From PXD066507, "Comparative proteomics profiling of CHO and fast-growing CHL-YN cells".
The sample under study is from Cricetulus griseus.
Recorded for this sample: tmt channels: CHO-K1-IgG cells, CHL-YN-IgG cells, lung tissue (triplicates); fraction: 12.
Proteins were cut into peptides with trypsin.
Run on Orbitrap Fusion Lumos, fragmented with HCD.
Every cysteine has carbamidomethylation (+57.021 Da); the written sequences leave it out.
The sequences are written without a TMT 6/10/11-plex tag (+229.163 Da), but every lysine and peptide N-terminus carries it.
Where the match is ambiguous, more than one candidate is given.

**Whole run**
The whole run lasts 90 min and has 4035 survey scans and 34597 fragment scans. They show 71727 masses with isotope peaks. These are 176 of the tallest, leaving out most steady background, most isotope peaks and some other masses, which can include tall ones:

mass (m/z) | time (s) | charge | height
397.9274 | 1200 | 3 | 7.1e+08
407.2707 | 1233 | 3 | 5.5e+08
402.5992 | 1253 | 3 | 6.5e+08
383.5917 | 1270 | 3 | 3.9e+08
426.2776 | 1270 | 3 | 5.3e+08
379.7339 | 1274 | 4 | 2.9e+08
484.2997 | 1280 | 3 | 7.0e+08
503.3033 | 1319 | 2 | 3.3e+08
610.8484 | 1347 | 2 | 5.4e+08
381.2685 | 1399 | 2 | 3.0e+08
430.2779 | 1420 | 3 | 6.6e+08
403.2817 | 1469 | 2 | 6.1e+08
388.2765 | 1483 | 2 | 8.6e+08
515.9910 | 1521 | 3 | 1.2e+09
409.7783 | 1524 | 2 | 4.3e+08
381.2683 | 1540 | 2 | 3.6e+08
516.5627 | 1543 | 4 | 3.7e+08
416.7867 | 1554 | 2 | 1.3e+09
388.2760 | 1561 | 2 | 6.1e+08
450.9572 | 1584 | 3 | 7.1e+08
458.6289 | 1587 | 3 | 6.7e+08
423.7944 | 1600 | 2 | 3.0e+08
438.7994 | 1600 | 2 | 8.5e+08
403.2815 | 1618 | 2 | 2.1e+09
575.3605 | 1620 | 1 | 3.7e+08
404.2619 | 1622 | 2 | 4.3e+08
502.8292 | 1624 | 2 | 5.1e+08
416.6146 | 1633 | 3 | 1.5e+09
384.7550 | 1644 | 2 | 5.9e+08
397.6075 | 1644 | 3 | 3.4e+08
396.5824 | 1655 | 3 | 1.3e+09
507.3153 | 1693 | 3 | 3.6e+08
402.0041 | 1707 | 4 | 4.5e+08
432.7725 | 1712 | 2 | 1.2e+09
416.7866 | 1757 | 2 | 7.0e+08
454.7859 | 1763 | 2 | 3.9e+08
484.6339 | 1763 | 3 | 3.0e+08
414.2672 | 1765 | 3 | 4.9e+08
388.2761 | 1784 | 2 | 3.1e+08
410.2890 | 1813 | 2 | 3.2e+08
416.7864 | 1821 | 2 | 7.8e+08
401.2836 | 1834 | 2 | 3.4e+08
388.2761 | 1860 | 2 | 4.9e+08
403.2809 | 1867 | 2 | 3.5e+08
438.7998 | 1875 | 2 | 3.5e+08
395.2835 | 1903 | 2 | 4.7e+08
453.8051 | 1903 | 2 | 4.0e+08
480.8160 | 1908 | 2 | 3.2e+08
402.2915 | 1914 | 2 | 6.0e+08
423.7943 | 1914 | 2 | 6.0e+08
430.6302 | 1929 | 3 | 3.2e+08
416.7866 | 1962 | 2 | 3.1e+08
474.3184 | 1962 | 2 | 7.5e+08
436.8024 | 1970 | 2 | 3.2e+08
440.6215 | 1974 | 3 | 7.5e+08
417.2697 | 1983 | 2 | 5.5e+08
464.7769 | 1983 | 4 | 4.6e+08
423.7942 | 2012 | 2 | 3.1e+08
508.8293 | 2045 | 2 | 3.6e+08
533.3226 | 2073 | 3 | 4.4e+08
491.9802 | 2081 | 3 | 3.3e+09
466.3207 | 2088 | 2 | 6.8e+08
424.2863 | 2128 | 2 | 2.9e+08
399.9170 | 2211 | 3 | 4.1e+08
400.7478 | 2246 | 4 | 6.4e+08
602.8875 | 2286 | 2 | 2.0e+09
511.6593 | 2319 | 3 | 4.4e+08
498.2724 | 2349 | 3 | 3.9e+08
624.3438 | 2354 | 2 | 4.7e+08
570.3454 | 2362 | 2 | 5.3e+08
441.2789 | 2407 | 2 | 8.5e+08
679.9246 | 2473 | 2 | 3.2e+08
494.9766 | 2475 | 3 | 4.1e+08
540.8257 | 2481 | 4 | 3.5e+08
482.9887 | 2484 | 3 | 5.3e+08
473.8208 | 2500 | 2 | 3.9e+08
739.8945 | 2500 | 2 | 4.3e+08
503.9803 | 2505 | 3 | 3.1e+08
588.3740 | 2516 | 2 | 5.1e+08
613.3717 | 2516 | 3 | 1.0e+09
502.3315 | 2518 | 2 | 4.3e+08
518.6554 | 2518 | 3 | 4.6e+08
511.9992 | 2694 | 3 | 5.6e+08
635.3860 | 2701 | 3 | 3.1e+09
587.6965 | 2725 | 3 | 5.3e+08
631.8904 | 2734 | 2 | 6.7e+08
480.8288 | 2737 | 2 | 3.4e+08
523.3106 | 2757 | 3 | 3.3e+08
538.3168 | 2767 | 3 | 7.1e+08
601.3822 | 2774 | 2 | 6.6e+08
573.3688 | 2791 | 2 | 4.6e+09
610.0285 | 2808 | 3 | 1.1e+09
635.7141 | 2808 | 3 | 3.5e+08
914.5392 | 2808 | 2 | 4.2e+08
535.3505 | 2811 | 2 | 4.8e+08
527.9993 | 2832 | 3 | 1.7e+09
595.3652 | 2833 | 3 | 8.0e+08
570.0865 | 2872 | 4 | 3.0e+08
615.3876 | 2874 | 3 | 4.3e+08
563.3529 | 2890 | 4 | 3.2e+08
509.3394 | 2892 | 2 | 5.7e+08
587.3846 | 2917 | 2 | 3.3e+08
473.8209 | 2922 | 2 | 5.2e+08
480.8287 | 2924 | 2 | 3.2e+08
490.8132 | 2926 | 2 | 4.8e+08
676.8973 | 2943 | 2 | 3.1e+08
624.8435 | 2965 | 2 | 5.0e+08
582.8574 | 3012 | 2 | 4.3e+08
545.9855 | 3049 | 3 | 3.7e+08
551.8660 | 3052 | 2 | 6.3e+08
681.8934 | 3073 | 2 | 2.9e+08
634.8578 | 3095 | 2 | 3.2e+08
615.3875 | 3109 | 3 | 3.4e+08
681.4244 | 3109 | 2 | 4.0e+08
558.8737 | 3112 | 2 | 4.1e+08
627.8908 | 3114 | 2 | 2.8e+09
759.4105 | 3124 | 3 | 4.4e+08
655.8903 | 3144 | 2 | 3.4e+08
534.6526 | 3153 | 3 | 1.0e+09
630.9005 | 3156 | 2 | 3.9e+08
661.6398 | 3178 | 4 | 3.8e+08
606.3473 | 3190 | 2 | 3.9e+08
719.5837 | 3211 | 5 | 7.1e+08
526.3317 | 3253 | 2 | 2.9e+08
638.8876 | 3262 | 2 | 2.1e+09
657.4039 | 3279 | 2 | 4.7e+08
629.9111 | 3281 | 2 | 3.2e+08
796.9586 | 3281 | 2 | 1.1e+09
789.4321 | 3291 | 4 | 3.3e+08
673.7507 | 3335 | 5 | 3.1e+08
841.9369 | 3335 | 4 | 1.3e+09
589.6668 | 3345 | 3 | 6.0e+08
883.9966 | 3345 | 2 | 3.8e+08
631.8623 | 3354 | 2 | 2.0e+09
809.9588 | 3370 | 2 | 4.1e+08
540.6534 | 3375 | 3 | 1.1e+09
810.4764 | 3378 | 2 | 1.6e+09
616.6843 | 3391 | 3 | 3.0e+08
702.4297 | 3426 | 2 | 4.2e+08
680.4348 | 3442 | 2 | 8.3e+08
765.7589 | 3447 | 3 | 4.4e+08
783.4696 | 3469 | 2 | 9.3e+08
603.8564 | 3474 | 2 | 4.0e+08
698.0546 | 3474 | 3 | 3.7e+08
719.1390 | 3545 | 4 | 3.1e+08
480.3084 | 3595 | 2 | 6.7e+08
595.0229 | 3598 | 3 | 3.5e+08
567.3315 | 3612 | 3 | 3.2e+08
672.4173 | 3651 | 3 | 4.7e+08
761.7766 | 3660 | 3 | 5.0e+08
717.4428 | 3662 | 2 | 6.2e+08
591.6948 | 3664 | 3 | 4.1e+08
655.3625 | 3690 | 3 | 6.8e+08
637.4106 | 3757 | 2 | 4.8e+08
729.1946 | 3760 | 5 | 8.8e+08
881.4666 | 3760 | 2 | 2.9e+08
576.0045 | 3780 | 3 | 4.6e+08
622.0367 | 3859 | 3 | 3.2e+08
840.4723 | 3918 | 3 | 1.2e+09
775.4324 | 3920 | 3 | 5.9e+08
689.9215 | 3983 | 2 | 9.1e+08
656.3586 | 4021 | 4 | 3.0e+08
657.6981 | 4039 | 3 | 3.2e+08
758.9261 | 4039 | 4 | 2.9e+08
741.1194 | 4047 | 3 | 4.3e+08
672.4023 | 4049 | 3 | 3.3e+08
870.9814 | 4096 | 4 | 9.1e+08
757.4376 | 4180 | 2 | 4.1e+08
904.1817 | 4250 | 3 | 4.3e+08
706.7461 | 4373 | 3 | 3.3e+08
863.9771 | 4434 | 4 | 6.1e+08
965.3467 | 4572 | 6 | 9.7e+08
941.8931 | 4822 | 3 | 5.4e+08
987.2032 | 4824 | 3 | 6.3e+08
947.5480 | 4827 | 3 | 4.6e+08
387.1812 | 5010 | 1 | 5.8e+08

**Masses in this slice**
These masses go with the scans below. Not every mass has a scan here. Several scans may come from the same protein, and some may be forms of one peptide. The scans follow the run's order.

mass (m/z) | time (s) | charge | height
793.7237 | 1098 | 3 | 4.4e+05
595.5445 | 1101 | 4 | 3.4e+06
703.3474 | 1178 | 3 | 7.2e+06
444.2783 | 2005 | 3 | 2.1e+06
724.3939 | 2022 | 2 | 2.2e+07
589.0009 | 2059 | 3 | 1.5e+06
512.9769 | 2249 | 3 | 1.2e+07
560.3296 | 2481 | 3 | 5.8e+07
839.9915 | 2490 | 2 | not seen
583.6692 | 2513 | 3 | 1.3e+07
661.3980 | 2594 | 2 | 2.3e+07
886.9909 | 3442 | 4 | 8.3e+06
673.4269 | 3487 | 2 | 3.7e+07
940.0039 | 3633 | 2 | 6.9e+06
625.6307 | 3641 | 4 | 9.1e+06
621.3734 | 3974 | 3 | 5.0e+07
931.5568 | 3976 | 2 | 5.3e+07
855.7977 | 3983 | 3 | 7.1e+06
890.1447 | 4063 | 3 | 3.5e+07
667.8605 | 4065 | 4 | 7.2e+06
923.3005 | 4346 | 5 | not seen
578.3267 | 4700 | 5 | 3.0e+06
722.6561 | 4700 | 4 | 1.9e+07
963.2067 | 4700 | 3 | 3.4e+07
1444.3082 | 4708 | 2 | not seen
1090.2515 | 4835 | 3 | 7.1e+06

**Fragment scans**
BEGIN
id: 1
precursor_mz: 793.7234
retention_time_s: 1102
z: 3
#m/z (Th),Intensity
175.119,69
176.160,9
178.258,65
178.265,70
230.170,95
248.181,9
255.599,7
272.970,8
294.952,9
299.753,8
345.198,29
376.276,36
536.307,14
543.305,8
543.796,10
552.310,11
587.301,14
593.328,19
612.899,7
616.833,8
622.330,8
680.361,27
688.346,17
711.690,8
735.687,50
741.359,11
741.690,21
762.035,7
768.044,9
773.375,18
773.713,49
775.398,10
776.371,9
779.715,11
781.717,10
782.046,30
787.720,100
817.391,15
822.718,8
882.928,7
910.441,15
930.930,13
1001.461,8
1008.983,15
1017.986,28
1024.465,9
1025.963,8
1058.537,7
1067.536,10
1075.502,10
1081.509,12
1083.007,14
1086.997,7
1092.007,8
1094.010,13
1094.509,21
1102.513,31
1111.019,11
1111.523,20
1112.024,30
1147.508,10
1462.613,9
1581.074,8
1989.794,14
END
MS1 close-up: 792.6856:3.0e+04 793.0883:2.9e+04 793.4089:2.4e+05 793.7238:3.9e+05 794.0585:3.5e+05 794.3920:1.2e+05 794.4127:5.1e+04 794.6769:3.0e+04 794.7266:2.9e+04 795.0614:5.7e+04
Annotated peaks: 175.119 y1; 552.310 y7++; 616.833 y8++; 1017.986 y16++; 345.198 b1; 587.301 b4; 688.346 b5; 817.391 b6; 1147.508 b9; 910.441 b13++; 543.305 y7-H2O++; 543.796 y7-NH3++; 773.375 y11-NH3++; 1008.983 y16-H2O++; 1094.509 b16-NH3++; 787.720 precursor-H2O+++; 230.170 intact tag
Leading candidate: DGGQTESNEEGKENRDR (confidence 0.99)
From: Ubiquitin-associated protein 2-like isoform X29 (Ubap2l, A0A9J7JBD5)

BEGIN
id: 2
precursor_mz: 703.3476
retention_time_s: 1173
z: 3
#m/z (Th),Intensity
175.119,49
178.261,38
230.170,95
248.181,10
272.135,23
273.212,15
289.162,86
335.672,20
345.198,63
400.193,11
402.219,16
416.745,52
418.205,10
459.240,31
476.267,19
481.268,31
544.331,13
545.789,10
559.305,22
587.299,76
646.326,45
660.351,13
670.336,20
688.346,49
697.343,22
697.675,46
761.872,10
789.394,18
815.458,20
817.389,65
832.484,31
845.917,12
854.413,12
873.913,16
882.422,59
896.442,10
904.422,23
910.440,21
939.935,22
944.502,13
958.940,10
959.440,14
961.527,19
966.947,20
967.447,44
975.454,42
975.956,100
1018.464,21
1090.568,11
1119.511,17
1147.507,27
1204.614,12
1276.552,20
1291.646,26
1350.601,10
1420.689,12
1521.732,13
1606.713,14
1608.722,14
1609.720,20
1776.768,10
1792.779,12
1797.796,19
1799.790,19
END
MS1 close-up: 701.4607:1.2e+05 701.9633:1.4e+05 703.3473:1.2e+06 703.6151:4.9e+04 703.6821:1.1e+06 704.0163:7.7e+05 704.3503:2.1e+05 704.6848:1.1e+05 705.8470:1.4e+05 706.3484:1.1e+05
Relative to scan 1, the neutral mass is about 271.13 Da lighter. Recurring here: scan 1's b1, b4, b5, b6, b9, b13++ and y1. Moved by the same mass, divided by the ion's charge: that scan's y7++ to 416.745 (y5++ here), y8++ to 481.268 (y6++ here), y16++ to 882.422 (y14++ here).
Annotated peaks: 175.119 y1; 289.162 y2; 418.205 y3; 832.484 y5; 416.745 y5++; 961.527 y6; 481.268 y6++; 1090.568 y7; 545.789 y7++; 1204.614 y8; 1291.646 y9; 646.326 y9++; 1420.689 y10; 1521.732 y11; 882.422 y14++; 345.198 b1; 402.219 b2; 459.240 b3; 587.299 b4; 688.346 b5; 817.389 b6; 904.422 b7; 1018.464 b8; 1147.507 b9; 1276.552 b10; 845.917 b12++; 910.440 b13++; 272.135 y2-NH3; 400.193 y3-H2O; 815.458 y5-NH3; 944.502 y6-NH3; 873.913 y14-NH3++; 670.336 b5-H2O; 958.940 b14-NH3++; 559.305 a4; 660.351 a5; 789.394 a6; 1119.511 a9; 697.343 precursor-H2O+++; 697.675 precursor-NH3+++; 544.331 EGK internal; 230.170 intact tag; 959.440 b14-NH3++ isotope
Leading candidate: DGGQTESNEEGKENR (confidence 0.99)
From: Ubiquitin-associated protein 2-like isoform X29 (Ubap2l, A0A9J7JBD5)

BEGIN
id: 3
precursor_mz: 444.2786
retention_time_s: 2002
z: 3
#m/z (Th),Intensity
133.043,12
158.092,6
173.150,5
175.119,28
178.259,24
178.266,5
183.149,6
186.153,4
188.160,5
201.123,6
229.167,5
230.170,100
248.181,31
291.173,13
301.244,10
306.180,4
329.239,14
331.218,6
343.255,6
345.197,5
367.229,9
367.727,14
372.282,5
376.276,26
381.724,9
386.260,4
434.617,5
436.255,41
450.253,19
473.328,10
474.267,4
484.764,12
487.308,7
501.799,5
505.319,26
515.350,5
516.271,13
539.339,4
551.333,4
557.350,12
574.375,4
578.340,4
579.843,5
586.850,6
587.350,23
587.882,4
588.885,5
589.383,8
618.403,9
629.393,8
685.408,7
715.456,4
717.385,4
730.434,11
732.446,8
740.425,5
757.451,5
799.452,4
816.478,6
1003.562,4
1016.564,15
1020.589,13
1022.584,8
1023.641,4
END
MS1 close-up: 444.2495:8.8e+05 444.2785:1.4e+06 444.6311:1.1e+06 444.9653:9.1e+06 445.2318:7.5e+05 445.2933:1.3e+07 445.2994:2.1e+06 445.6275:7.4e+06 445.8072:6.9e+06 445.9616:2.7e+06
Annotated peaks: 175.119 y1; 501.799 y6++; 329.239 b1; 557.350 b3; 685.408 b4; 799.452 b5; 158.092 y1-NH3; 515.350 y2-NH3; 629.393 y3-NH3; 757.451 y4-NH3; 539.339 b3-H2O; 301.244 a1; 230.170 intact tag
Leading candidate: VDIQNKR (confidence 0.95)
From: Purine rich element binding protein A (A0A8C2LFX2)

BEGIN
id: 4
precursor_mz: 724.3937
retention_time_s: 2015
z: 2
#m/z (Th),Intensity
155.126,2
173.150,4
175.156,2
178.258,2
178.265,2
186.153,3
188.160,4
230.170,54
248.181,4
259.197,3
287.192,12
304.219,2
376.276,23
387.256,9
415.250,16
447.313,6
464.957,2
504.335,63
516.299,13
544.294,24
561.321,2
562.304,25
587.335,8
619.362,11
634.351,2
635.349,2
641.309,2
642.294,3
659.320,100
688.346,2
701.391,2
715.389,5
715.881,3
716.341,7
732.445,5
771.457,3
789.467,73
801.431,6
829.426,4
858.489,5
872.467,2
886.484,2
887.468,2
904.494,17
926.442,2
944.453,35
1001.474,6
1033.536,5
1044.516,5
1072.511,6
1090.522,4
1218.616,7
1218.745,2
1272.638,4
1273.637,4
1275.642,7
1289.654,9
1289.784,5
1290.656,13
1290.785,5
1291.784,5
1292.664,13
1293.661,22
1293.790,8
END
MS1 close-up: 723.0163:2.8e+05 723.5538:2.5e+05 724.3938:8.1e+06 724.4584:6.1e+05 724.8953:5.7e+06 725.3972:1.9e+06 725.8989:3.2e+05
Annotated peaks: 376.276 y1; 447.313 y2; 504.335 y3; 619.362 y4; 732.445 y5; 789.467 y6; 904.494 y7; 1033.536 y8; 287.192 b1; 415.250 b2; 544.294 b3; 659.320 b4; 716.341 b5; 829.426 b6; 944.453 b7; 1001.474 b8; 1072.511 b9; 771.457 y6-H2O; 886.484 y7-H2O; 887.468 y7-NH3; 641.309 b4-H2O; 642.294 b4-NH3; 926.442 b7-H2O; 259.197 a1; 387.256 a2; 516.299 a3; 688.346 a5; 801.431 a6; 1044.516 a9; 715.389 precursor-H2O++; 715.881 precursor-NH3++; 230.170 intact tag
Leading candidate: GQEN[+0.9840]GLDGAK (confidence 0.99)
From: Ubiquitin-associated protein 2-like isoform X29 (Ubap2l, A0A9J7JBD5)

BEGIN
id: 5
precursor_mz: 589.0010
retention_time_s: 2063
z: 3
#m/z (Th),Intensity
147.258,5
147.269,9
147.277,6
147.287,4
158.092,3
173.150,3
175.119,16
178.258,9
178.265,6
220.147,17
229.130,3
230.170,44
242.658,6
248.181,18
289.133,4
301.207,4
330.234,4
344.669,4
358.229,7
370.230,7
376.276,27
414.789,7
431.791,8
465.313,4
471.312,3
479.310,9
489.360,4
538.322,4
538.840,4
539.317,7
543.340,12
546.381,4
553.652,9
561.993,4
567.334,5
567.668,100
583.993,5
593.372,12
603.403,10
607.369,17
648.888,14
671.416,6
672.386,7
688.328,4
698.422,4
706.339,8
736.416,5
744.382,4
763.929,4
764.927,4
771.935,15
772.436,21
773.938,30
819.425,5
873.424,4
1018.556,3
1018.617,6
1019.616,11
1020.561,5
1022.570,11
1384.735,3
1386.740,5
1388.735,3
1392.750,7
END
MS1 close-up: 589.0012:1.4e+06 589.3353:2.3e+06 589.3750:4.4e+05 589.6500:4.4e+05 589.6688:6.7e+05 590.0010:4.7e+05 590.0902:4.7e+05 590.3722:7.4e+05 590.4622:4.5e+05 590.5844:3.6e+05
Annotated peaks: 175.119 y1; 358.229 b1; 471.312 b2; 414.789 b3++; 479.310 b4++; 543.340 b5++; 607.369 b6++; 158.092 y1-NH3; 289.133 y2-NH3; 744.382 y6-CH4SO; 873.424 y7-CH4SO; 330.234 a1; 567.668 precursor-CH4SO+++; 230.170 intact tag
Leading candidate: QLKEQQM[+15.9949]VMR (confidence 0.85)
From: Protein transport protein Sec61 subunit alpha isoform X2 (Sec61a1, A0A8C2MAA1)

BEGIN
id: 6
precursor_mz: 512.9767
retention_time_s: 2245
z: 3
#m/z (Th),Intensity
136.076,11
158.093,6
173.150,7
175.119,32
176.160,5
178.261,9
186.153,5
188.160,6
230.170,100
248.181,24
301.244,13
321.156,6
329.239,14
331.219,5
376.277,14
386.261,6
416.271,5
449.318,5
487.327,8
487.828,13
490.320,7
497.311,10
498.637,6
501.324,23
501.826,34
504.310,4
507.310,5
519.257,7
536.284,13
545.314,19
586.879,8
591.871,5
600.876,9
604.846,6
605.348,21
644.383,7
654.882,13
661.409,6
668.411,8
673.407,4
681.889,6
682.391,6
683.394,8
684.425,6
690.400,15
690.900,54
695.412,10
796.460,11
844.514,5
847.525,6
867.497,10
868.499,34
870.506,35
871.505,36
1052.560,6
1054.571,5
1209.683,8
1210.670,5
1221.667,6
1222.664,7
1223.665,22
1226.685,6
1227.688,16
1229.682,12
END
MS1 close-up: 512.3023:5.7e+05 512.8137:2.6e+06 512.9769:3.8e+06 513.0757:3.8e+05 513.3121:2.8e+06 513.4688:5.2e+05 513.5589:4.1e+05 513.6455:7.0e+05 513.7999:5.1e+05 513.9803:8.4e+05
Annotated peaks: 175.119 y1; 536.284 y4; 604.846 y8++; 329.239 b1; 416.271 b2; 545.314 b3; 644.383 b4; 501.324 b5++; 158.093 y1-NH3; 321.156 y2-NH3; 519.257 y4-NH3; 301.244 a1; 673.407 SEVK internal; 136.076 Y immonium; 230.170 intact tag
Leading candidate: VSEVKPTYR (confidence 0.99)
From: Purine rich element binding protein A (A0A8C2LFX2)

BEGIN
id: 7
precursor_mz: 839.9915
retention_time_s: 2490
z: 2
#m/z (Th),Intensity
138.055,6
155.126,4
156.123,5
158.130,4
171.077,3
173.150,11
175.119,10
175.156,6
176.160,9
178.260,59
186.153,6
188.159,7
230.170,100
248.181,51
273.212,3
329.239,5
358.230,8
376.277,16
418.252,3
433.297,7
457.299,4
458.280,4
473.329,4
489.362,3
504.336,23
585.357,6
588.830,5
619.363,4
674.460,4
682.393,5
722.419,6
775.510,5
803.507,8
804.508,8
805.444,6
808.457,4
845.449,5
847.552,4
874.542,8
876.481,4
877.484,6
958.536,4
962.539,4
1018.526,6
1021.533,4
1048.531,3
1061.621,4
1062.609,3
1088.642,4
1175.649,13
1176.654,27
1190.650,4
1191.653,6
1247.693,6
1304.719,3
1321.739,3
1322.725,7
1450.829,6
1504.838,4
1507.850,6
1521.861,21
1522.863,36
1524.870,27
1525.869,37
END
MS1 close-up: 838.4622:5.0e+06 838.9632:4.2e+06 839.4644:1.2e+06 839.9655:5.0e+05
Annotated peaks: 376.277 y1; 433.297 y2; 504.336 y3; 619.363 y4; 805.444 y5; 876.481 y6; 674.460 b2; 803.507 b3; 874.542 b4; 1175.649 b6; 775.510 a3; 230.170 intact tag; 804.508 b3 isotope
Leading candidate: SKEAWDAGK (confidence 0.90)
From: Acetyl-CoA acetyltransferase, mitochondrial (Acat1, G3I0C8)

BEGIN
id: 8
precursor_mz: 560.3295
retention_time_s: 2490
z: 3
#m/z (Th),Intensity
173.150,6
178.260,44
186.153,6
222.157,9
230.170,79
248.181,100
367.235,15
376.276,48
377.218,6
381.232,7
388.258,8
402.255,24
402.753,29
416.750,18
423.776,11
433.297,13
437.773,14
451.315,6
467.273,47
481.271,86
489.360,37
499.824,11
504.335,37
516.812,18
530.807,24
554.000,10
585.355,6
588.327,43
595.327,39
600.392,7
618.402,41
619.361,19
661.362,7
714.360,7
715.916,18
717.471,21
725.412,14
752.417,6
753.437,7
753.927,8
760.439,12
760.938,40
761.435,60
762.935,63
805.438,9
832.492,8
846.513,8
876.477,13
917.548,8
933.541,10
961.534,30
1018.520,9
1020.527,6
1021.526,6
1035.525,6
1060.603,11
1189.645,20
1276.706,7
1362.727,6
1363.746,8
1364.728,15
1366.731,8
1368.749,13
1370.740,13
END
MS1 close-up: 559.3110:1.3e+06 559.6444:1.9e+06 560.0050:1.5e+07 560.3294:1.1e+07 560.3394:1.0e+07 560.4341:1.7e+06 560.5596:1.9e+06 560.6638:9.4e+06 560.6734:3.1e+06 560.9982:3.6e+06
The same neutral mass as scan 7, in a different charge state and at about the same time. The peaks in common include that scan's y1, y2, y3, y4, y5 and y6.
Annotated peaks: 376.276 y1; 433.297 y2; 504.335 y3; 619.361 y4; 805.438 y5; 876.477 y6; 402.255 b3++; 437.773 b4++; 588.327 b6++; 230.170 intact tag
Leading candidate: SKEAWDAGK (confidence 0.99)
From: Acetyl-CoA acetyltransferase, mitochondrial (Acat1, G3I0C8)

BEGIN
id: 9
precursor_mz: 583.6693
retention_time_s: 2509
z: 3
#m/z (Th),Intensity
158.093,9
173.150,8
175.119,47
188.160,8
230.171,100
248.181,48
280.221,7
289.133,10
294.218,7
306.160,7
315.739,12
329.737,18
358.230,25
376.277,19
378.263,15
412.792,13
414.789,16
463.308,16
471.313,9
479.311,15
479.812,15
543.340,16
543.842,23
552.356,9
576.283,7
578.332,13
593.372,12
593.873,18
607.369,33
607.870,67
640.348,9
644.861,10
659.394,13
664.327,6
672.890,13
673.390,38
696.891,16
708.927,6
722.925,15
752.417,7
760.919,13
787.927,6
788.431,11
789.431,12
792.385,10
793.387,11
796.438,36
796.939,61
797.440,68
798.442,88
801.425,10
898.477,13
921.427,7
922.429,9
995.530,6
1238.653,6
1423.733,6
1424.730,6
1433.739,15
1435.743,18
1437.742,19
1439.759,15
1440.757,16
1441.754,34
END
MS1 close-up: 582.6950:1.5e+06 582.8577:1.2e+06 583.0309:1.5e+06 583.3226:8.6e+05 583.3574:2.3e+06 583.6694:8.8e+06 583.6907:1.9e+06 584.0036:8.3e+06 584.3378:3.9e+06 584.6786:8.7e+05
Compared with scan 5, this peptide measures about 16.00 Da lighter. Shared peaks include that scan's b1, b2, b3++, b4++, b5++, b6++ and y1.
Annotated peaks: 175.119 y1; 306.160 y2; 664.327 y5; 792.385 y6; 921.427 y7; 358.230 b1; 471.313 b2; 414.789 b3++; 479.311 b4++; 543.340 b5++; 607.369 b6++; 672.890 b7++; 158.093 y1-NH3; 289.133 y2-NH3; 230.171 intact tag; 479.812 b4++ isotope
Leading candidate: QLKEQQMVMR (confidence 0.99)
From: Protein transport protein Sec61 subunit alpha isoform X2 (Sec61a1, A0A8C2MAA1)

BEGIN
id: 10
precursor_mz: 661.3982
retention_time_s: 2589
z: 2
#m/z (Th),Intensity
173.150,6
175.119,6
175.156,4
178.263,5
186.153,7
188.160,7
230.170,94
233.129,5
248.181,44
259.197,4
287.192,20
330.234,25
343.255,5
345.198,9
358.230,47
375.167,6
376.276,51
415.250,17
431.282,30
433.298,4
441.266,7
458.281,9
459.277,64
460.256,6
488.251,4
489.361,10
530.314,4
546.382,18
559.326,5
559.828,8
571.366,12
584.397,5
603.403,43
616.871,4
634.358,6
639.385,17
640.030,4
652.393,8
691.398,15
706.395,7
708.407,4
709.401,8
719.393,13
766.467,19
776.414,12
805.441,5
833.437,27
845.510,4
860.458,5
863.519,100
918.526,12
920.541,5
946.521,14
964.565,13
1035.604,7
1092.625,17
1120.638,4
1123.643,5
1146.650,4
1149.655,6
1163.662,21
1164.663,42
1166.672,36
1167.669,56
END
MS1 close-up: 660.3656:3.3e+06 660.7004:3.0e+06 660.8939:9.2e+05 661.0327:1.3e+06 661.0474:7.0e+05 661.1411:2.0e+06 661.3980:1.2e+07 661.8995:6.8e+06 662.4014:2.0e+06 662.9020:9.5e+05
Annotated peaks: 376.276 y1; 489.361 y2; 546.382 y3; 603.403 y4; 766.467 y5; 863.519 y6; 964.565 y7; 1035.604 y8; 287.192 b1; 358.230 b2; 459.277 b3; 719.393 b5; 776.414 b6; 833.437 b7; 946.521 b8; 441.266 b3-H2O; 259.197 a1; 330.234 a2; 431.282 a3; 691.398 a5; 805.441 a7; 918.526 a8; 652.393 precursor-H2O++; 375.167 PYGG internal; 488.251 PYGGI internal; 230.170 intact tag
Leading candidate: GATPYGGIK (confidence 0.99)
From: Acetyl-CoA acetyltransferase, mitochondrial (Acat1, G3I0C8)

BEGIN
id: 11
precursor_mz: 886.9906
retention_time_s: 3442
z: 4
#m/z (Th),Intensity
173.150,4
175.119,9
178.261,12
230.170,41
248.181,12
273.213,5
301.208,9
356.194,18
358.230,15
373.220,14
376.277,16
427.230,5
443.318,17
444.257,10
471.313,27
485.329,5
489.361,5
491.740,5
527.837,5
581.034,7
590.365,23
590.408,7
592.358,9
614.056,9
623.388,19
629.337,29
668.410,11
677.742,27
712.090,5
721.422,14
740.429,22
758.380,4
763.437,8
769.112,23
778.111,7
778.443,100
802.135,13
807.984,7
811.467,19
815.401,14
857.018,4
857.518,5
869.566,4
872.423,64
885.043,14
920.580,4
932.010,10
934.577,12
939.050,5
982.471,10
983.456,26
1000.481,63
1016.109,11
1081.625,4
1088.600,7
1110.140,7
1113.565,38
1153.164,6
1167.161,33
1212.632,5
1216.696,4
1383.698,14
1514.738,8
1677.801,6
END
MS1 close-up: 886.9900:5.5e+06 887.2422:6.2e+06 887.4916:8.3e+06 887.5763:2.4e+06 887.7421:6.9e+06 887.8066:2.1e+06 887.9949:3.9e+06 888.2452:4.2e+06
Annotated peaks: 175.119 y1; 373.220 y3; 444.257 y4; 629.337 y6; 758.380 y7; 815.401 y8; 872.423 y9; 1000.481 y10; 1113.565 y11; 1212.632 y12; 1383.698 y14; 1514.738 y15; 1677.801 y16; 301.208 b1; 358.230 b2; 471.313 b3; 527.837 b6++; 592.358 b7++; 885.043 b10++; 590.365 b10+++; 934.577 b11++; 623.388 b11+++; 1016.109 b12++; 677.742 b12+++; 1081.625 b13++; 721.422 b13+++; 1110.140 b14++; 740.429 b14+++; 1167.161 b15++; 778.443 b15+++; 1216.696 b16++; 811.467 b16+++; 356.194 y3-NH3; 427.230 y4-NH3; 982.471 y10-H2O; 983.456 y10-NH3; 491.740 y10-H2O++; 273.213 a1; 443.318 a3; 230.170 intact tag
Leading candidate: AGIPKEEVKEVYMGNVIQGGEGQAPTR (confidence 0.99)
From: Acetyl-CoA acetyltransferase, mitochondrial (Acat1, G3I0C8)

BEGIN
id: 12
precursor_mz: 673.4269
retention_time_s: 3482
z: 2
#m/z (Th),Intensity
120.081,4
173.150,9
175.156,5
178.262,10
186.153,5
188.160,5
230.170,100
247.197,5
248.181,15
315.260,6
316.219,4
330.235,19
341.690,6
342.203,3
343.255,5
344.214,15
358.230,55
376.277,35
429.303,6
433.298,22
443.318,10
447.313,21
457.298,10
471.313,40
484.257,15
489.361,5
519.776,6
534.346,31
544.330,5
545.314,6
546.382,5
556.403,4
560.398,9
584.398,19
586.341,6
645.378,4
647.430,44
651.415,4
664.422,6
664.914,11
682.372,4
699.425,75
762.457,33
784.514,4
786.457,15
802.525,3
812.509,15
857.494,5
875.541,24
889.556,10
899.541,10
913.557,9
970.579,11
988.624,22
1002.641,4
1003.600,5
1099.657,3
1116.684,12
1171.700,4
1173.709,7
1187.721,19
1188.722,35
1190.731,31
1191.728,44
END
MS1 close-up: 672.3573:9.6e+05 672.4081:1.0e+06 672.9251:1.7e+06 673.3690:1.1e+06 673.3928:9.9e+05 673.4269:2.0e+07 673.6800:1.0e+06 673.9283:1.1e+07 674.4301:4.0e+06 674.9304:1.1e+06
Annotated peaks: 376.277 y1; 433.298 y2; 534.346 y3; 647.430 y4; 762.457 y5; 875.541 y6; 988.624 y7; 358.230 b1; 471.313 b2; 584.398 b3; 699.425 b4; 812.509 b5; 913.557 b6; 970.579 b7; 330.235 a1; 443.318 a2; 556.403 a3; 784.514 a5; 664.422 precursor-H2O++; 664.914 precursor-NH3++; 342.203 LID internal; 230.170 intact tag
Leading candidate: QLIDITGK (confidence 0.95)
From: Ubiquitin-associated protein 2-like isoform X29 (Ubap2l, A0A9J7JBD5)

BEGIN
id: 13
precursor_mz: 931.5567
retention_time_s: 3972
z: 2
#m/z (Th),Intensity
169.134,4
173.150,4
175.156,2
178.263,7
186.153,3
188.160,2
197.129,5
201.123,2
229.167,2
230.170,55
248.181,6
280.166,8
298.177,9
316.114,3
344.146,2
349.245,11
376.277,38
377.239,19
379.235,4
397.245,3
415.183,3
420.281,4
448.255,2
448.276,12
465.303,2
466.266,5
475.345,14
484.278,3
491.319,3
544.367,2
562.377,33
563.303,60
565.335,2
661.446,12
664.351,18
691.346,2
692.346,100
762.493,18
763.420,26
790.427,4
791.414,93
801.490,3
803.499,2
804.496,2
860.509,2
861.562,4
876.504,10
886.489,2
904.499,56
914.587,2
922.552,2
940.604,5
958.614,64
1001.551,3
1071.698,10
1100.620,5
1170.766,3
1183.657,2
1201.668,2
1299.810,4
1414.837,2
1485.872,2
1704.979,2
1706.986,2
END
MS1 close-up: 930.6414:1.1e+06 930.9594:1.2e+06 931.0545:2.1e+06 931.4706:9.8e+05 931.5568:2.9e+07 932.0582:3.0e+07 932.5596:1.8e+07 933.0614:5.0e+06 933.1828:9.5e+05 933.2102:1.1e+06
Annotated peaks: 376.277 y1; 475.345 y2; 562.377 y3; 661.446 y4; 762.493 y5; 861.562 y6; 958.614 y7; 1071.698 y8; 1170.766 y9; 1299.810 y10; 1414.837 y11; 1485.872 y12; 377.239 b1; 448.276 b2; 563.303 b3; 692.346 b4; 791.414 b5; 904.499 b6; 1001.551 b7; 1100.620 b8; 1201.668 b9; 544.367 y3-H2O; 940.604 y7-H2O; 886.489 b6-H2O; 1183.657 b9-H2O; 349.245 a1; 420.281 a2; 664.351 a4; 763.420 a5; 876.504 a6; 922.552 precursor-H2O++; 169.134 PV-CO internal; 197.129 PV internal; 201.123 VT internal; 280.166 PVT-H2O internal; 298.177 PVT internal; 316.114 ADE internal; 344.146 DEV internal; 397.245 PVTV internal; 415.183 ADEV internal; 484.278 PVTVS internal; 230.170 intact tag
Leading candidate: FADEVIPVTVSVK (confidence 0.99)
From: Acetyl-CoA acetyltransferase, mitochondrial (Acat1, G3I0C8)

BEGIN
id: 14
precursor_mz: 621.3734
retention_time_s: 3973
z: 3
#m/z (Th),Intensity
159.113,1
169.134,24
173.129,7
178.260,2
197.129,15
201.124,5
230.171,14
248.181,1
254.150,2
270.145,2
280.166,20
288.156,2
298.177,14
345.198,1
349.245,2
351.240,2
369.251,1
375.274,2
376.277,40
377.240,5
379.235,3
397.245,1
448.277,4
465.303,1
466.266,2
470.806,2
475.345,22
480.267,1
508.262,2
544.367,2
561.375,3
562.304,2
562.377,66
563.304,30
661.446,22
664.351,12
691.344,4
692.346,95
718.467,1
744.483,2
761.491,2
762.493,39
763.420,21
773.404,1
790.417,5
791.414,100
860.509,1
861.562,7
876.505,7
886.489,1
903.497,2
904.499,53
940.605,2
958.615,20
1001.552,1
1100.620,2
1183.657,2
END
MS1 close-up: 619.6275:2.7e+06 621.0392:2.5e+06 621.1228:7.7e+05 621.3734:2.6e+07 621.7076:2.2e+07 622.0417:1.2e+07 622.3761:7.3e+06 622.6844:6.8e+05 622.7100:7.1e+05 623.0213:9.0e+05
Same neutral mass as scan 13, in a different charge state and at about the same time. Recurring here: scan 13's b8, y1, y2, y3, y4, y5, y6 and y7.
Annotated peaks: 376.277 y1; 475.345 y2; 562.377 y3; 661.446 y4; 762.493 y5; 861.562 y6; 958.615 y7; 377.240 b1; 448.277 b2; 563.304 b3; 692.346 b4; 791.414 b5; 904.499 b6; 1001.552 b7; 1100.620 b8; 544.367 y3-H2O; 744.483 y5-H2O; 940.605 y7-H2O; 470.806 y7-H2O++; 773.404 b5-H2O; 886.489 b6-H2O; 1183.657 b9-H2O; 349.245 a1; 664.351 a4; 763.420 a5; 876.505 a6; 169.134 PV-CO internal; 173.129 VT-CO internal; 197.129 PV internal; 201.124 VT internal; 270.145 TVS-H2O internal; 280.166 PVT-H2O internal; 288.156 TVS internal; 298.177 PVT internal; 397.245 PVTV internal; 230.171 intact tag
Leading candidate: FADEVIPVTVSVK (confidence 0.99)
From: Acetyl-CoA acetyltransferase, mitochondrial (Acat1, G3I0C8)

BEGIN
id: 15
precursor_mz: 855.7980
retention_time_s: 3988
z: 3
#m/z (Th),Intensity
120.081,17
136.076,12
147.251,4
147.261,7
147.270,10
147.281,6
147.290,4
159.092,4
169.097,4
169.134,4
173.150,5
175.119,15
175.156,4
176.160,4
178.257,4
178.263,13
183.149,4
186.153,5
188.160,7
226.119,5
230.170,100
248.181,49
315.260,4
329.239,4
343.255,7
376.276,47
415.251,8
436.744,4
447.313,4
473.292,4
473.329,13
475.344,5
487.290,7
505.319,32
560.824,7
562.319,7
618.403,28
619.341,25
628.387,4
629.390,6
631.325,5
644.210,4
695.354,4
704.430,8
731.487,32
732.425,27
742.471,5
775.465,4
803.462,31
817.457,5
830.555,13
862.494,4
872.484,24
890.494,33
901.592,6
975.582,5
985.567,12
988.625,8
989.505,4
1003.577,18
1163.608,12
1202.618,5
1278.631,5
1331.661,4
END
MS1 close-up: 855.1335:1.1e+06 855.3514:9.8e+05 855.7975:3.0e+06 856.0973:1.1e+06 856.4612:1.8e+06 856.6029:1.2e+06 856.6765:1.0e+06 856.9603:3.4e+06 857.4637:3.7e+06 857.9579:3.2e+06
Annotated peaks: 376.276 y1; 505.319 y2; 618.403 y3; 731.487 y4; 830.555 y5; 901.592 y6; 988.625 y7; 415.251 b2; 562.319 b3; 619.341 b4; 732.425 b5; 803.462 b6; 890.494 b7; 1003.577 b8; 1163.608 b9; 1278.631 b10; 872.484 b7-H2O; 985.567 b8-H2O; 704.430 a5; 775.465 a6; 862.494 a7; 975.582 a8; 120.081 F immonium; 230.170 intact tag
Leading candidate: GQFGLASICN[+0.9840]GGGGASAVLIEK (confidence 0.90)
From: Acetyl-CoA acetyltransferase, mitochondrial (Acat1, G3I0C8)

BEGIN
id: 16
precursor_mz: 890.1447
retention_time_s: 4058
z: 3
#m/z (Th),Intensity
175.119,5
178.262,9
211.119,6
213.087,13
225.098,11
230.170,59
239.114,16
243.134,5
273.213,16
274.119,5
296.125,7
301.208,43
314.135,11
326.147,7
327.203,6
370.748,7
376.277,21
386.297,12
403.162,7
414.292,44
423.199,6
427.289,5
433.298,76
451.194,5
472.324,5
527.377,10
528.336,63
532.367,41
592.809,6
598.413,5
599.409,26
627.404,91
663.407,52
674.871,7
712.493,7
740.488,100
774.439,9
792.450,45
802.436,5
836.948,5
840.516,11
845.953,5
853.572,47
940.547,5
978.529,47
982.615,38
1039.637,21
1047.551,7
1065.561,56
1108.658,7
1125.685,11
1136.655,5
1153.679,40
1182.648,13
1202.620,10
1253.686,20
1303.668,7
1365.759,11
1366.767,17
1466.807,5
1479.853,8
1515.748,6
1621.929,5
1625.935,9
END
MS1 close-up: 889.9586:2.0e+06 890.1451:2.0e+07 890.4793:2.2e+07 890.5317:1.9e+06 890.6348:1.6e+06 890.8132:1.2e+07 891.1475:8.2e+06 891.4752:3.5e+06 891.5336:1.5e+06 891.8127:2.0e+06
Annotated peaks: 376.277 y1; 433.298 y2; 532.367 y3; 663.407 y4; 792.450 y5; 978.529 y6; 1065.561 y7; 1202.620 y8; 1303.668 y9; 1515.748 y11; 301.208 b1; 414.292 b2; 528.336 b3; 627.404 b4; 740.488 b5; 853.572 b6; 982.615 b7; 1039.637 b8; 1153.679 b9; 1365.759 b11; 1466.807 b12; 802.436 b13++; 845.953 b14++; 774.439 y5-H2O; 1047.551 y7-H2O; 592.809 y8-H2O++; 1136.655 b9-NH3; 836.948 b14-H2O++; 273.213 a1; 386.297 a2; 599.409 a4; 712.493 a5; 1125.685 a9; 211.119 TH-CO internal; 213.087 PD internal; 225.098 HS internal; 239.114 TH internal; 243.134 LE internal; 274.119 SW internal; 296.125 PDT-H2O internal; 314.135 PDT internal; 326.147 THS internal; 327.203 INV internal; 403.162 SWE internal; 451.194 PDTH internal; 230.170 intact tag
Leading candidate: AINVLLEGNPDTHSWEMVGK (confidence 0.99)
From: Ubiquitin-associated protein 2-like isoform X29 (Ubap2l, A0A9J7JBD5)
Further peaks fit a co-eluting peptide: ALIAGGGAPEIELALR, 2+, precursor 890.53. Ions: 175.119 y1; 472.324 y4; 527.377 b3; 598.413 b4; 840.516 b8; 940.547 y8; 1182.648 y12; 1253.686 y13; 1366.767 y14; 1479.853 y15

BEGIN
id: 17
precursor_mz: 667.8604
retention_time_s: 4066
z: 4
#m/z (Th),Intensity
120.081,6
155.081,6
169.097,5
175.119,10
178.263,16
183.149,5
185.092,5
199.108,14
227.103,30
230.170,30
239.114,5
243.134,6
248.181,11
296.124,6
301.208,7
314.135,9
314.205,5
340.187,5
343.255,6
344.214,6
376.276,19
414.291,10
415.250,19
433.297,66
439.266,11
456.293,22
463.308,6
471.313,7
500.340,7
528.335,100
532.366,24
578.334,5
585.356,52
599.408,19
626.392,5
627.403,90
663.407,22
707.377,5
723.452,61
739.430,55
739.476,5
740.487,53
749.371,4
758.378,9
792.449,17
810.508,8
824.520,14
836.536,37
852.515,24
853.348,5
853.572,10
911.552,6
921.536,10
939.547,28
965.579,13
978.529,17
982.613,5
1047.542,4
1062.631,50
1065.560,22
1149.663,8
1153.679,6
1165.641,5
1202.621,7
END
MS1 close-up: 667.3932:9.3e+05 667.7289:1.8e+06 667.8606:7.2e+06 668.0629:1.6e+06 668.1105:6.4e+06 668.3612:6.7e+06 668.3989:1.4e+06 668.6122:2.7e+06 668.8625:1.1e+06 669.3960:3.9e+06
Same neutral mass as scan 16, in a different charge state and at about the same time. The peaks in common include scan 16's y1, y2, y3, y4, y5, y6, y7 and y8.
Annotated peaks: 376.276 y1; 433.297 y2; 532.366 y3; 663.407 y4; 792.449 y5; 978.529 y6; 1065.560 y7; 1202.621 y8; 758.378 y11++; 301.208 b1; 414.291 b2; 528.335 b3; 627.403 b4; 740.487 b5; 853.572 b6; 982.613 b7; 1153.679 b9; 1047.542 y7-H2O; 749.371 y11-H2O++; 965.579 b7-NH3; 500.340 a3; 599.408 a4; 239.114 TH internal; 243.134 LE internal; 296.124 PDT-H2O internal; 314.135 PDT internal; 230.170 intact tag
Leading candidate: AINVLLEGNPDTHSWEMVGK (confidence 0.99)
From: Ubiquitin-associated protein 2-like isoform X29 (Ubap2l, A0A9J7JBD5)
Further peaks fit a co-eluting peptide: NALGPGLSPELGPLPALR, 3+, precursor 667.73. Ions: 175.119 y1; 415.250 b2; 456.293 y4; 585.356 b4; 723.452 y7; 739.430 b6; 836.536 y8; 852.515 b7; 939.547 b8; 1062.631 y10; 1149.663 y11; 1165.641 b10

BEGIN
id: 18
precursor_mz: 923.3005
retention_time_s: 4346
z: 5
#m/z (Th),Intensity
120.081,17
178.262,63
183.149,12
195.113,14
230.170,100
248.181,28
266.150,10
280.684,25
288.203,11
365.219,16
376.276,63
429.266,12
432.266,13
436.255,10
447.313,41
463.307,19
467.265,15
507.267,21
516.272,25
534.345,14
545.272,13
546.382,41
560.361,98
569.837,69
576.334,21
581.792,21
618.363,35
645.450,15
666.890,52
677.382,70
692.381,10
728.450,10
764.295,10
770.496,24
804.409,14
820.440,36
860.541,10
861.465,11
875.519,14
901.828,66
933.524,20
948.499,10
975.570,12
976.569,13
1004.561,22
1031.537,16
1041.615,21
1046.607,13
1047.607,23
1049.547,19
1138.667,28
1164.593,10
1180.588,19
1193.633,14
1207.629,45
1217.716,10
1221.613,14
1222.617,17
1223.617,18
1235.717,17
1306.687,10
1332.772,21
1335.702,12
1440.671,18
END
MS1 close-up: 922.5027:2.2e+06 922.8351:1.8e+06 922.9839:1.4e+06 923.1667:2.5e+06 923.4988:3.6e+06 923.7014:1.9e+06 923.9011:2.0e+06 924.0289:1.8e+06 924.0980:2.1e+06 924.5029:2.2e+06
Annotated peaks: 376.276 y1; 463.307 y2; 560.361 y3; 280.684 y3++; 770.496 y5; 1041.615 y8; 1138.667 y9; 569.837 y9++; 1235.717 y10; 618.363 y10++; 1332.772 y11; 666.890 y11++; 429.266 b2; 576.334 b3; 677.382 b4; 861.465 b6; 948.499 b7; 1049.547 b8; 1180.588 b9; 1440.671 b11; 1207.629 b17++; 1217.716 y10-H2O; 1031.537 b8-H2O; 195.113 PP internal; 266.150 PPA internal; 365.219 PPAV internal; 436.255 PPAVA internal; 728.450 LQEK internal; 120.081 F immonium; 230.170 intact tag
Leading candidate: QAFTPSSTMMEVFLQEKPPAVATSTAAPPPPSSPLPSK (confidence 0.90)
From: Ubiquitin-associated protein 2-like isoform X29 (Ubap2l, A0A9J7JBD5)
Further peaks fit a co-eluting peptide: TTPYQIACGISQGLADNTVVAK, 3+, precursor 922.50. Ions: 432.266 b2; 447.313 y2; 546.382 y3; 645.450 y4; 692.381 b4; 820.440 b5; 860.541 y6; 933.524 b6; 975.570 y7; 1004.561 b7; 1046.607 y8; 1164.593 b8; 1221.613 b9

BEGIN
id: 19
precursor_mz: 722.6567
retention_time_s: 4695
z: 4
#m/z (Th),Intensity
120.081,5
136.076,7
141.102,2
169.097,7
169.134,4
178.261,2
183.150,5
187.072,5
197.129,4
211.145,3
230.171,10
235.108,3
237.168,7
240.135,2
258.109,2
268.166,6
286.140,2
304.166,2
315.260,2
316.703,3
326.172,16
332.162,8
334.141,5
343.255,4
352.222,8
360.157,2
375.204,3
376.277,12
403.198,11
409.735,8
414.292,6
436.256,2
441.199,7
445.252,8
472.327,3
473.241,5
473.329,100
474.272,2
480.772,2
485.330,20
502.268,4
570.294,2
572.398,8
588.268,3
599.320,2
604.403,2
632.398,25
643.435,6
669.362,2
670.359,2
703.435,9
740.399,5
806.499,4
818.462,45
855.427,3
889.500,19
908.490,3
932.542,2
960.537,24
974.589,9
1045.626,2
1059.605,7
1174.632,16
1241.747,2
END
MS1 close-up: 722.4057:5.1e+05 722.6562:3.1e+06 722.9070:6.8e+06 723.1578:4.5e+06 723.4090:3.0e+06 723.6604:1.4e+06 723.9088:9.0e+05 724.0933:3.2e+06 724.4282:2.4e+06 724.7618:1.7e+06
Annotated peaks: 376.277 y1; 473.329 y2; 237.168 y2++; 572.398 y3; 643.435 y4; 806.499 y5; 974.589 y7; 1045.626 y8; 1241.747 y10; 343.255 b1; 414.292 b2; 485.330 b3; 632.398 b4; 703.435 b5; 818.462 b6; 889.500 b7; 960.537 b8; 1059.605 b9; 1174.632 b10; 315.260 a1; 604.403 a4; 932.542 a8; 141.102 AP-CO internal; 169.097 AP internal; 169.134 PV-CO internal; 183.150 PI-CO internal; 187.072 AD internal; 197.129 PV internal; 211.145 PI internal; 235.108 AY internal; 240.135 APA internal; 258.109 ADA internal; 268.166 PVA internal; 286.140 AVD internal; 326.172 DPI internal; 332.162 PAY internal; 334.141 FAD internal; 360.157 DFP internal; 403.198 APAY internal; 436.256 PVAPA internal; 441.199 DPID internal; 473.241 PIDF internal; 502.268 PAYAV internal; 570.294 PIDFP internal; 599.320 PVAPAY internal; 669.362 PIDFPV internal; 120.081 F immonium; 136.076 Y immonium; 230.171 intact tag
Leading candidate: IAAFADAAVDPIDFPVAPAYAVPK (confidence 0.99)
From: Acetyl-CoA acetyltransferase, mitochondrial (Acat1, G3I0C8)

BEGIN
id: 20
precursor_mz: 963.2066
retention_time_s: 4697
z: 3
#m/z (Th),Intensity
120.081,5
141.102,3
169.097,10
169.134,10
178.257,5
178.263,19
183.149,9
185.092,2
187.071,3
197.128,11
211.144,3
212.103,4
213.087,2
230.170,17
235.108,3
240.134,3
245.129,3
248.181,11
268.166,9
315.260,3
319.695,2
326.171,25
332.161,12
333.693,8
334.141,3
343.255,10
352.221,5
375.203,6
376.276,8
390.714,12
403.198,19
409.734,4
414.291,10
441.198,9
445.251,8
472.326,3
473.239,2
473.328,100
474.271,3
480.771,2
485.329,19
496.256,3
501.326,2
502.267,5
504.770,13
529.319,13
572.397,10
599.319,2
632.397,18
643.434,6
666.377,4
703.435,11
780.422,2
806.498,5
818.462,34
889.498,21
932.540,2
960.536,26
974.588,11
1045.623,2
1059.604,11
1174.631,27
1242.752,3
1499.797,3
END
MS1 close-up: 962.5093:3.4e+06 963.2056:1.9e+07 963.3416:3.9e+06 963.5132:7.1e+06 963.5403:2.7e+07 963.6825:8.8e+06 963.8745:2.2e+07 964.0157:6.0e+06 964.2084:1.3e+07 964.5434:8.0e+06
The same neutral mass as scan 19, at another charge and at about the same time. The peaks in common include scan 19's b10, y1, y2, y3, y4, y5, y7 and y8.
Annotated peaks: 376.276 y1; 473.328 y2; 572.397 y3; 643.434 y4; 806.498 y5; 974.588 y7; 1045.623 y8; 343.255 b1; 414.291 b2; 485.329 b3; 632.397 b4; 703.435 b5; 818.462 b6; 889.498 b7; 960.536 b8; 1059.604 b9; 1174.631 b10; 1499.797 b13; 315.260 a1; 932.540 a8; 141.102 AP-CO internal; 169.097 AP internal; 169.134 PV-CO internal; 183.149 PI-CO internal; 185.092 DP-CO internal; 187.071 AD internal; 197.128 PV internal; 211.144 PI internal; 213.087 DP internal; 235.108 AY internal; 240.134 APA internal; 245.129 FP internal; 268.166 PVA internal; 326.171 DPI internal; 332.161 PAY internal; 334.141 FAD internal; 403.198 APAY internal; 441.198 DPID internal; 473.239 PIDF internal; 502.267 PAYAV internal; 599.319 PVAPAY internal; 120.081 F immonium; 230.170 intact tag
Leading candidate: IAAFADAAVDPIDFPVAPAYAVPK (confidence 0.99)
From: Acetyl-CoA acetyltransferase, mitochondrial (Acat1, G3I0C8)

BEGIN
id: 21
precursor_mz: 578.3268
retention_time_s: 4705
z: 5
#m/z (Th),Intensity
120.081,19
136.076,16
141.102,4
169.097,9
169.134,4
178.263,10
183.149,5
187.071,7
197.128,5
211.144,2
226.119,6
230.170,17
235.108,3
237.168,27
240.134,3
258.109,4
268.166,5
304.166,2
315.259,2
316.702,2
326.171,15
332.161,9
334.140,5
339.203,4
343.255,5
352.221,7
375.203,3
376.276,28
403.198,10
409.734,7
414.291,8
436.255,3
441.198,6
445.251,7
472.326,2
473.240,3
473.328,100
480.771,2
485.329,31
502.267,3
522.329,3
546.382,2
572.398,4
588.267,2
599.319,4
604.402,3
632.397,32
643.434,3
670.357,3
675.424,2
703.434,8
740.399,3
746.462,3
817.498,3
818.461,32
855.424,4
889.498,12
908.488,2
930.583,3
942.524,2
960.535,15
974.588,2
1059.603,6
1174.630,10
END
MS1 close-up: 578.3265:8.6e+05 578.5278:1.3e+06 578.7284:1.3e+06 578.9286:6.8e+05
Same neutral mass as scan 19, in a different charge state and at about the same time. The peaks in common include scan 19's b9, b10, y1, y2, y2++, y3, y4 and y7.
Annotated peaks: 376.276 y1; 473.328 y2; 237.168 y2++; 572.398 y3; 643.434 y4; 974.588 y7; 343.255 b1; 414.291 b2; 485.329 b3; 632.397 b4; 703.434 b5; 818.461 b6; 889.498 b7; 960.535 b8; 1059.603 b9; 1174.630 b10; 942.524 b8-H2O; 315.259 a1; 604.402 a4; 141.102 AP-CO internal; 169.097 AP internal; 169.134 PV-CO internal; 183.149 PI-CO internal; 187.071 AD internal; 197.128 PV internal; 211.144 PI internal; 235.108 AY internal; 240.134 APA internal; 258.109 ADA internal; 268.166 PVA internal; 326.171 DPI internal; 332.161 PAY internal; 334.140 FAD internal; 339.203 VAPA internal; 403.198 APAY internal; 436.255 PVAPA internal; 441.198 DPID internal; 473.240 PIDF internal; 502.267 PAYAV internal; 599.319 PVAPAY internal; 120.081 F immonium; 136.076 Y immonium; 230.170 intact tag
Leading candidate: IAAFADAAVDPIDFPVAPAYAVPK (confidence 0.99)
From: Acetyl-CoA acetyltransferase, mitochondrial (Acat1, G3I0C8)

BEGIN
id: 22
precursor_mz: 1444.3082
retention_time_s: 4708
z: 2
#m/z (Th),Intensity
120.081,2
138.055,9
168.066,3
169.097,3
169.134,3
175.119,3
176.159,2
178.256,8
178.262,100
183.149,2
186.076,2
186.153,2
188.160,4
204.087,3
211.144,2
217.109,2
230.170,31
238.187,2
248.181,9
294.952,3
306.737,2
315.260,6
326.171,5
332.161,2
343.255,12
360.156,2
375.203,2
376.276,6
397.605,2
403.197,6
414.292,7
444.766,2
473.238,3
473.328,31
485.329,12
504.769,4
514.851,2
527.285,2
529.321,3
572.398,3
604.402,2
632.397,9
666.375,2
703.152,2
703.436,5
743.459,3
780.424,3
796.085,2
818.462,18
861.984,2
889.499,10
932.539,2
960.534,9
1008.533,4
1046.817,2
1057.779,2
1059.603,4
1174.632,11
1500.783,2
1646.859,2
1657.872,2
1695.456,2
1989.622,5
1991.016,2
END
Same neutral mass as scan 20, in a different charge state and at about the same time. Shared peaks include scan 20's b6, b7, b8, b9, b10, y1, y2 and y3.
Annotated peaks: 376.276 y1; 473.328 y2; 572.398 y3; 343.255 b1; 414.292 b2; 485.329 b3; 632.397 b4; 703.436 b5; 818.462 b6; 889.499 b7; 960.534 b8; 1059.603 b9; 1174.632 b10; 1646.859 b14; 315.260 a1; 604.402 a4; 932.539 a8; 326.171 DPI internal; 332.161 PAY internal; 360.156 DFP internal; 403.197 APAY internal; 473.238 PIDF internal; 120.081 F immonium; 230.170 intact tag
Leading candidate: IAAFADAAVDPIDFPVAPAYAVPK (confidence 0.99)
From: Acetyl-CoA acetyltransferase, mitochondrial (Acat1, G3I0C8)

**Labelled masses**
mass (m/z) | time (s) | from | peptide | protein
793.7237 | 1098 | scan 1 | DGGQTESNEEGKENRDR | Ubap2l
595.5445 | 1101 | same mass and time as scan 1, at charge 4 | DGGQTESNEEGKENRDR | Ubap2l
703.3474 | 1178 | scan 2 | DGGQTESNEEGKENR | Ubap2l
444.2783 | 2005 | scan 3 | VDIQNKR | Purine rich element binding protein A (A0A8C2LFX2)
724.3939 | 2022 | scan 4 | GQEN[+0.9840]GLDGAK | Ubap2l
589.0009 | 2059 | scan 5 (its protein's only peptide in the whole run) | QLKEQQM[+15.9949]VMR | Sec61a1 (rests on one peptide)
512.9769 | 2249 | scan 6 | VSEVKPTYR | Purine rich element binding protein A (A0A8C2LFX2)
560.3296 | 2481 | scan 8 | SKEAWDAGK | Acat1
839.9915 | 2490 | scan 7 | SKEAWDAGK | Acat1
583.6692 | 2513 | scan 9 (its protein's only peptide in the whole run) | QLKEQQMVMR | Sec61a1 (rests on one peptide)
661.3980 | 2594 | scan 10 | GATPYGGIK | Acat1
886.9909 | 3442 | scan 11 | AGIPKEEVKEVYMGNVIQGGEGQAPTR | Acat1
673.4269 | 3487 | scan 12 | QLIDITGK | Ubap2l
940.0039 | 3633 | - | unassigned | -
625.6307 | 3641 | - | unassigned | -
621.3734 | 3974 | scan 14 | FADEVIPVTVSVK | Acat1
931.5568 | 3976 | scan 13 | FADEVIPVTVSVK | Acat1
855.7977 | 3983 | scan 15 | GQFGLASICN[+0.9840]GGGGASAVLIEK | Acat1
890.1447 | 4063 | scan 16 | AINVLLEGNPDTHSWEMVGK | Ubap2l
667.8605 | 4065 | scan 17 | AINVLLEGNPDTHSWEMVGK | Ubap2l
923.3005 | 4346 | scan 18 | QAFTPSSTMMEVFLQEKPPAVATSTAAPPPPSSPLPSK | Ubap2l
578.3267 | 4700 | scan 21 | IAAFADAAVDPIDFPVAPAYAVPK | Acat1
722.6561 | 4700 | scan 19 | IAAFADAAVDPIDFPVAPAYAVPK | Acat1
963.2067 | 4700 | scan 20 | IAAFADAAVDPIDFPVAPAYAVPK | Acat1
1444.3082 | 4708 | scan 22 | IAAFADAAVDPIDFPVAPAYAVPK | Acat1
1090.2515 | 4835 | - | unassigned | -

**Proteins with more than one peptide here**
- Scans 1, 2, 4, 12, 16, 17 and 18: 6 peptides of Ubiquitin-associated protein 2-like isoform X29 (Ubap2l, A0A9J7JBD5). These scans cover residues 56-63, 82-101, 110-126, 163-172 and 453-490 of its 1135 residues.
- Scans 3 and 6: 2 peptides of Purine rich element binding protein A (A0A8C2LFX2). These scans cover residues 65-71 and 245-253 of its 321 residues.
- Scans 7, 8, 10, 11, 13, 14, 15, 19, 20, 21 and 22: 6 peptides of Acetyl-CoA acetyltransferase, mitochondrial (Acat1, G3I0C8). These scans cover residues 76-102, 163-171, 219-240, 309-332 and 402-423 of its 424 residues.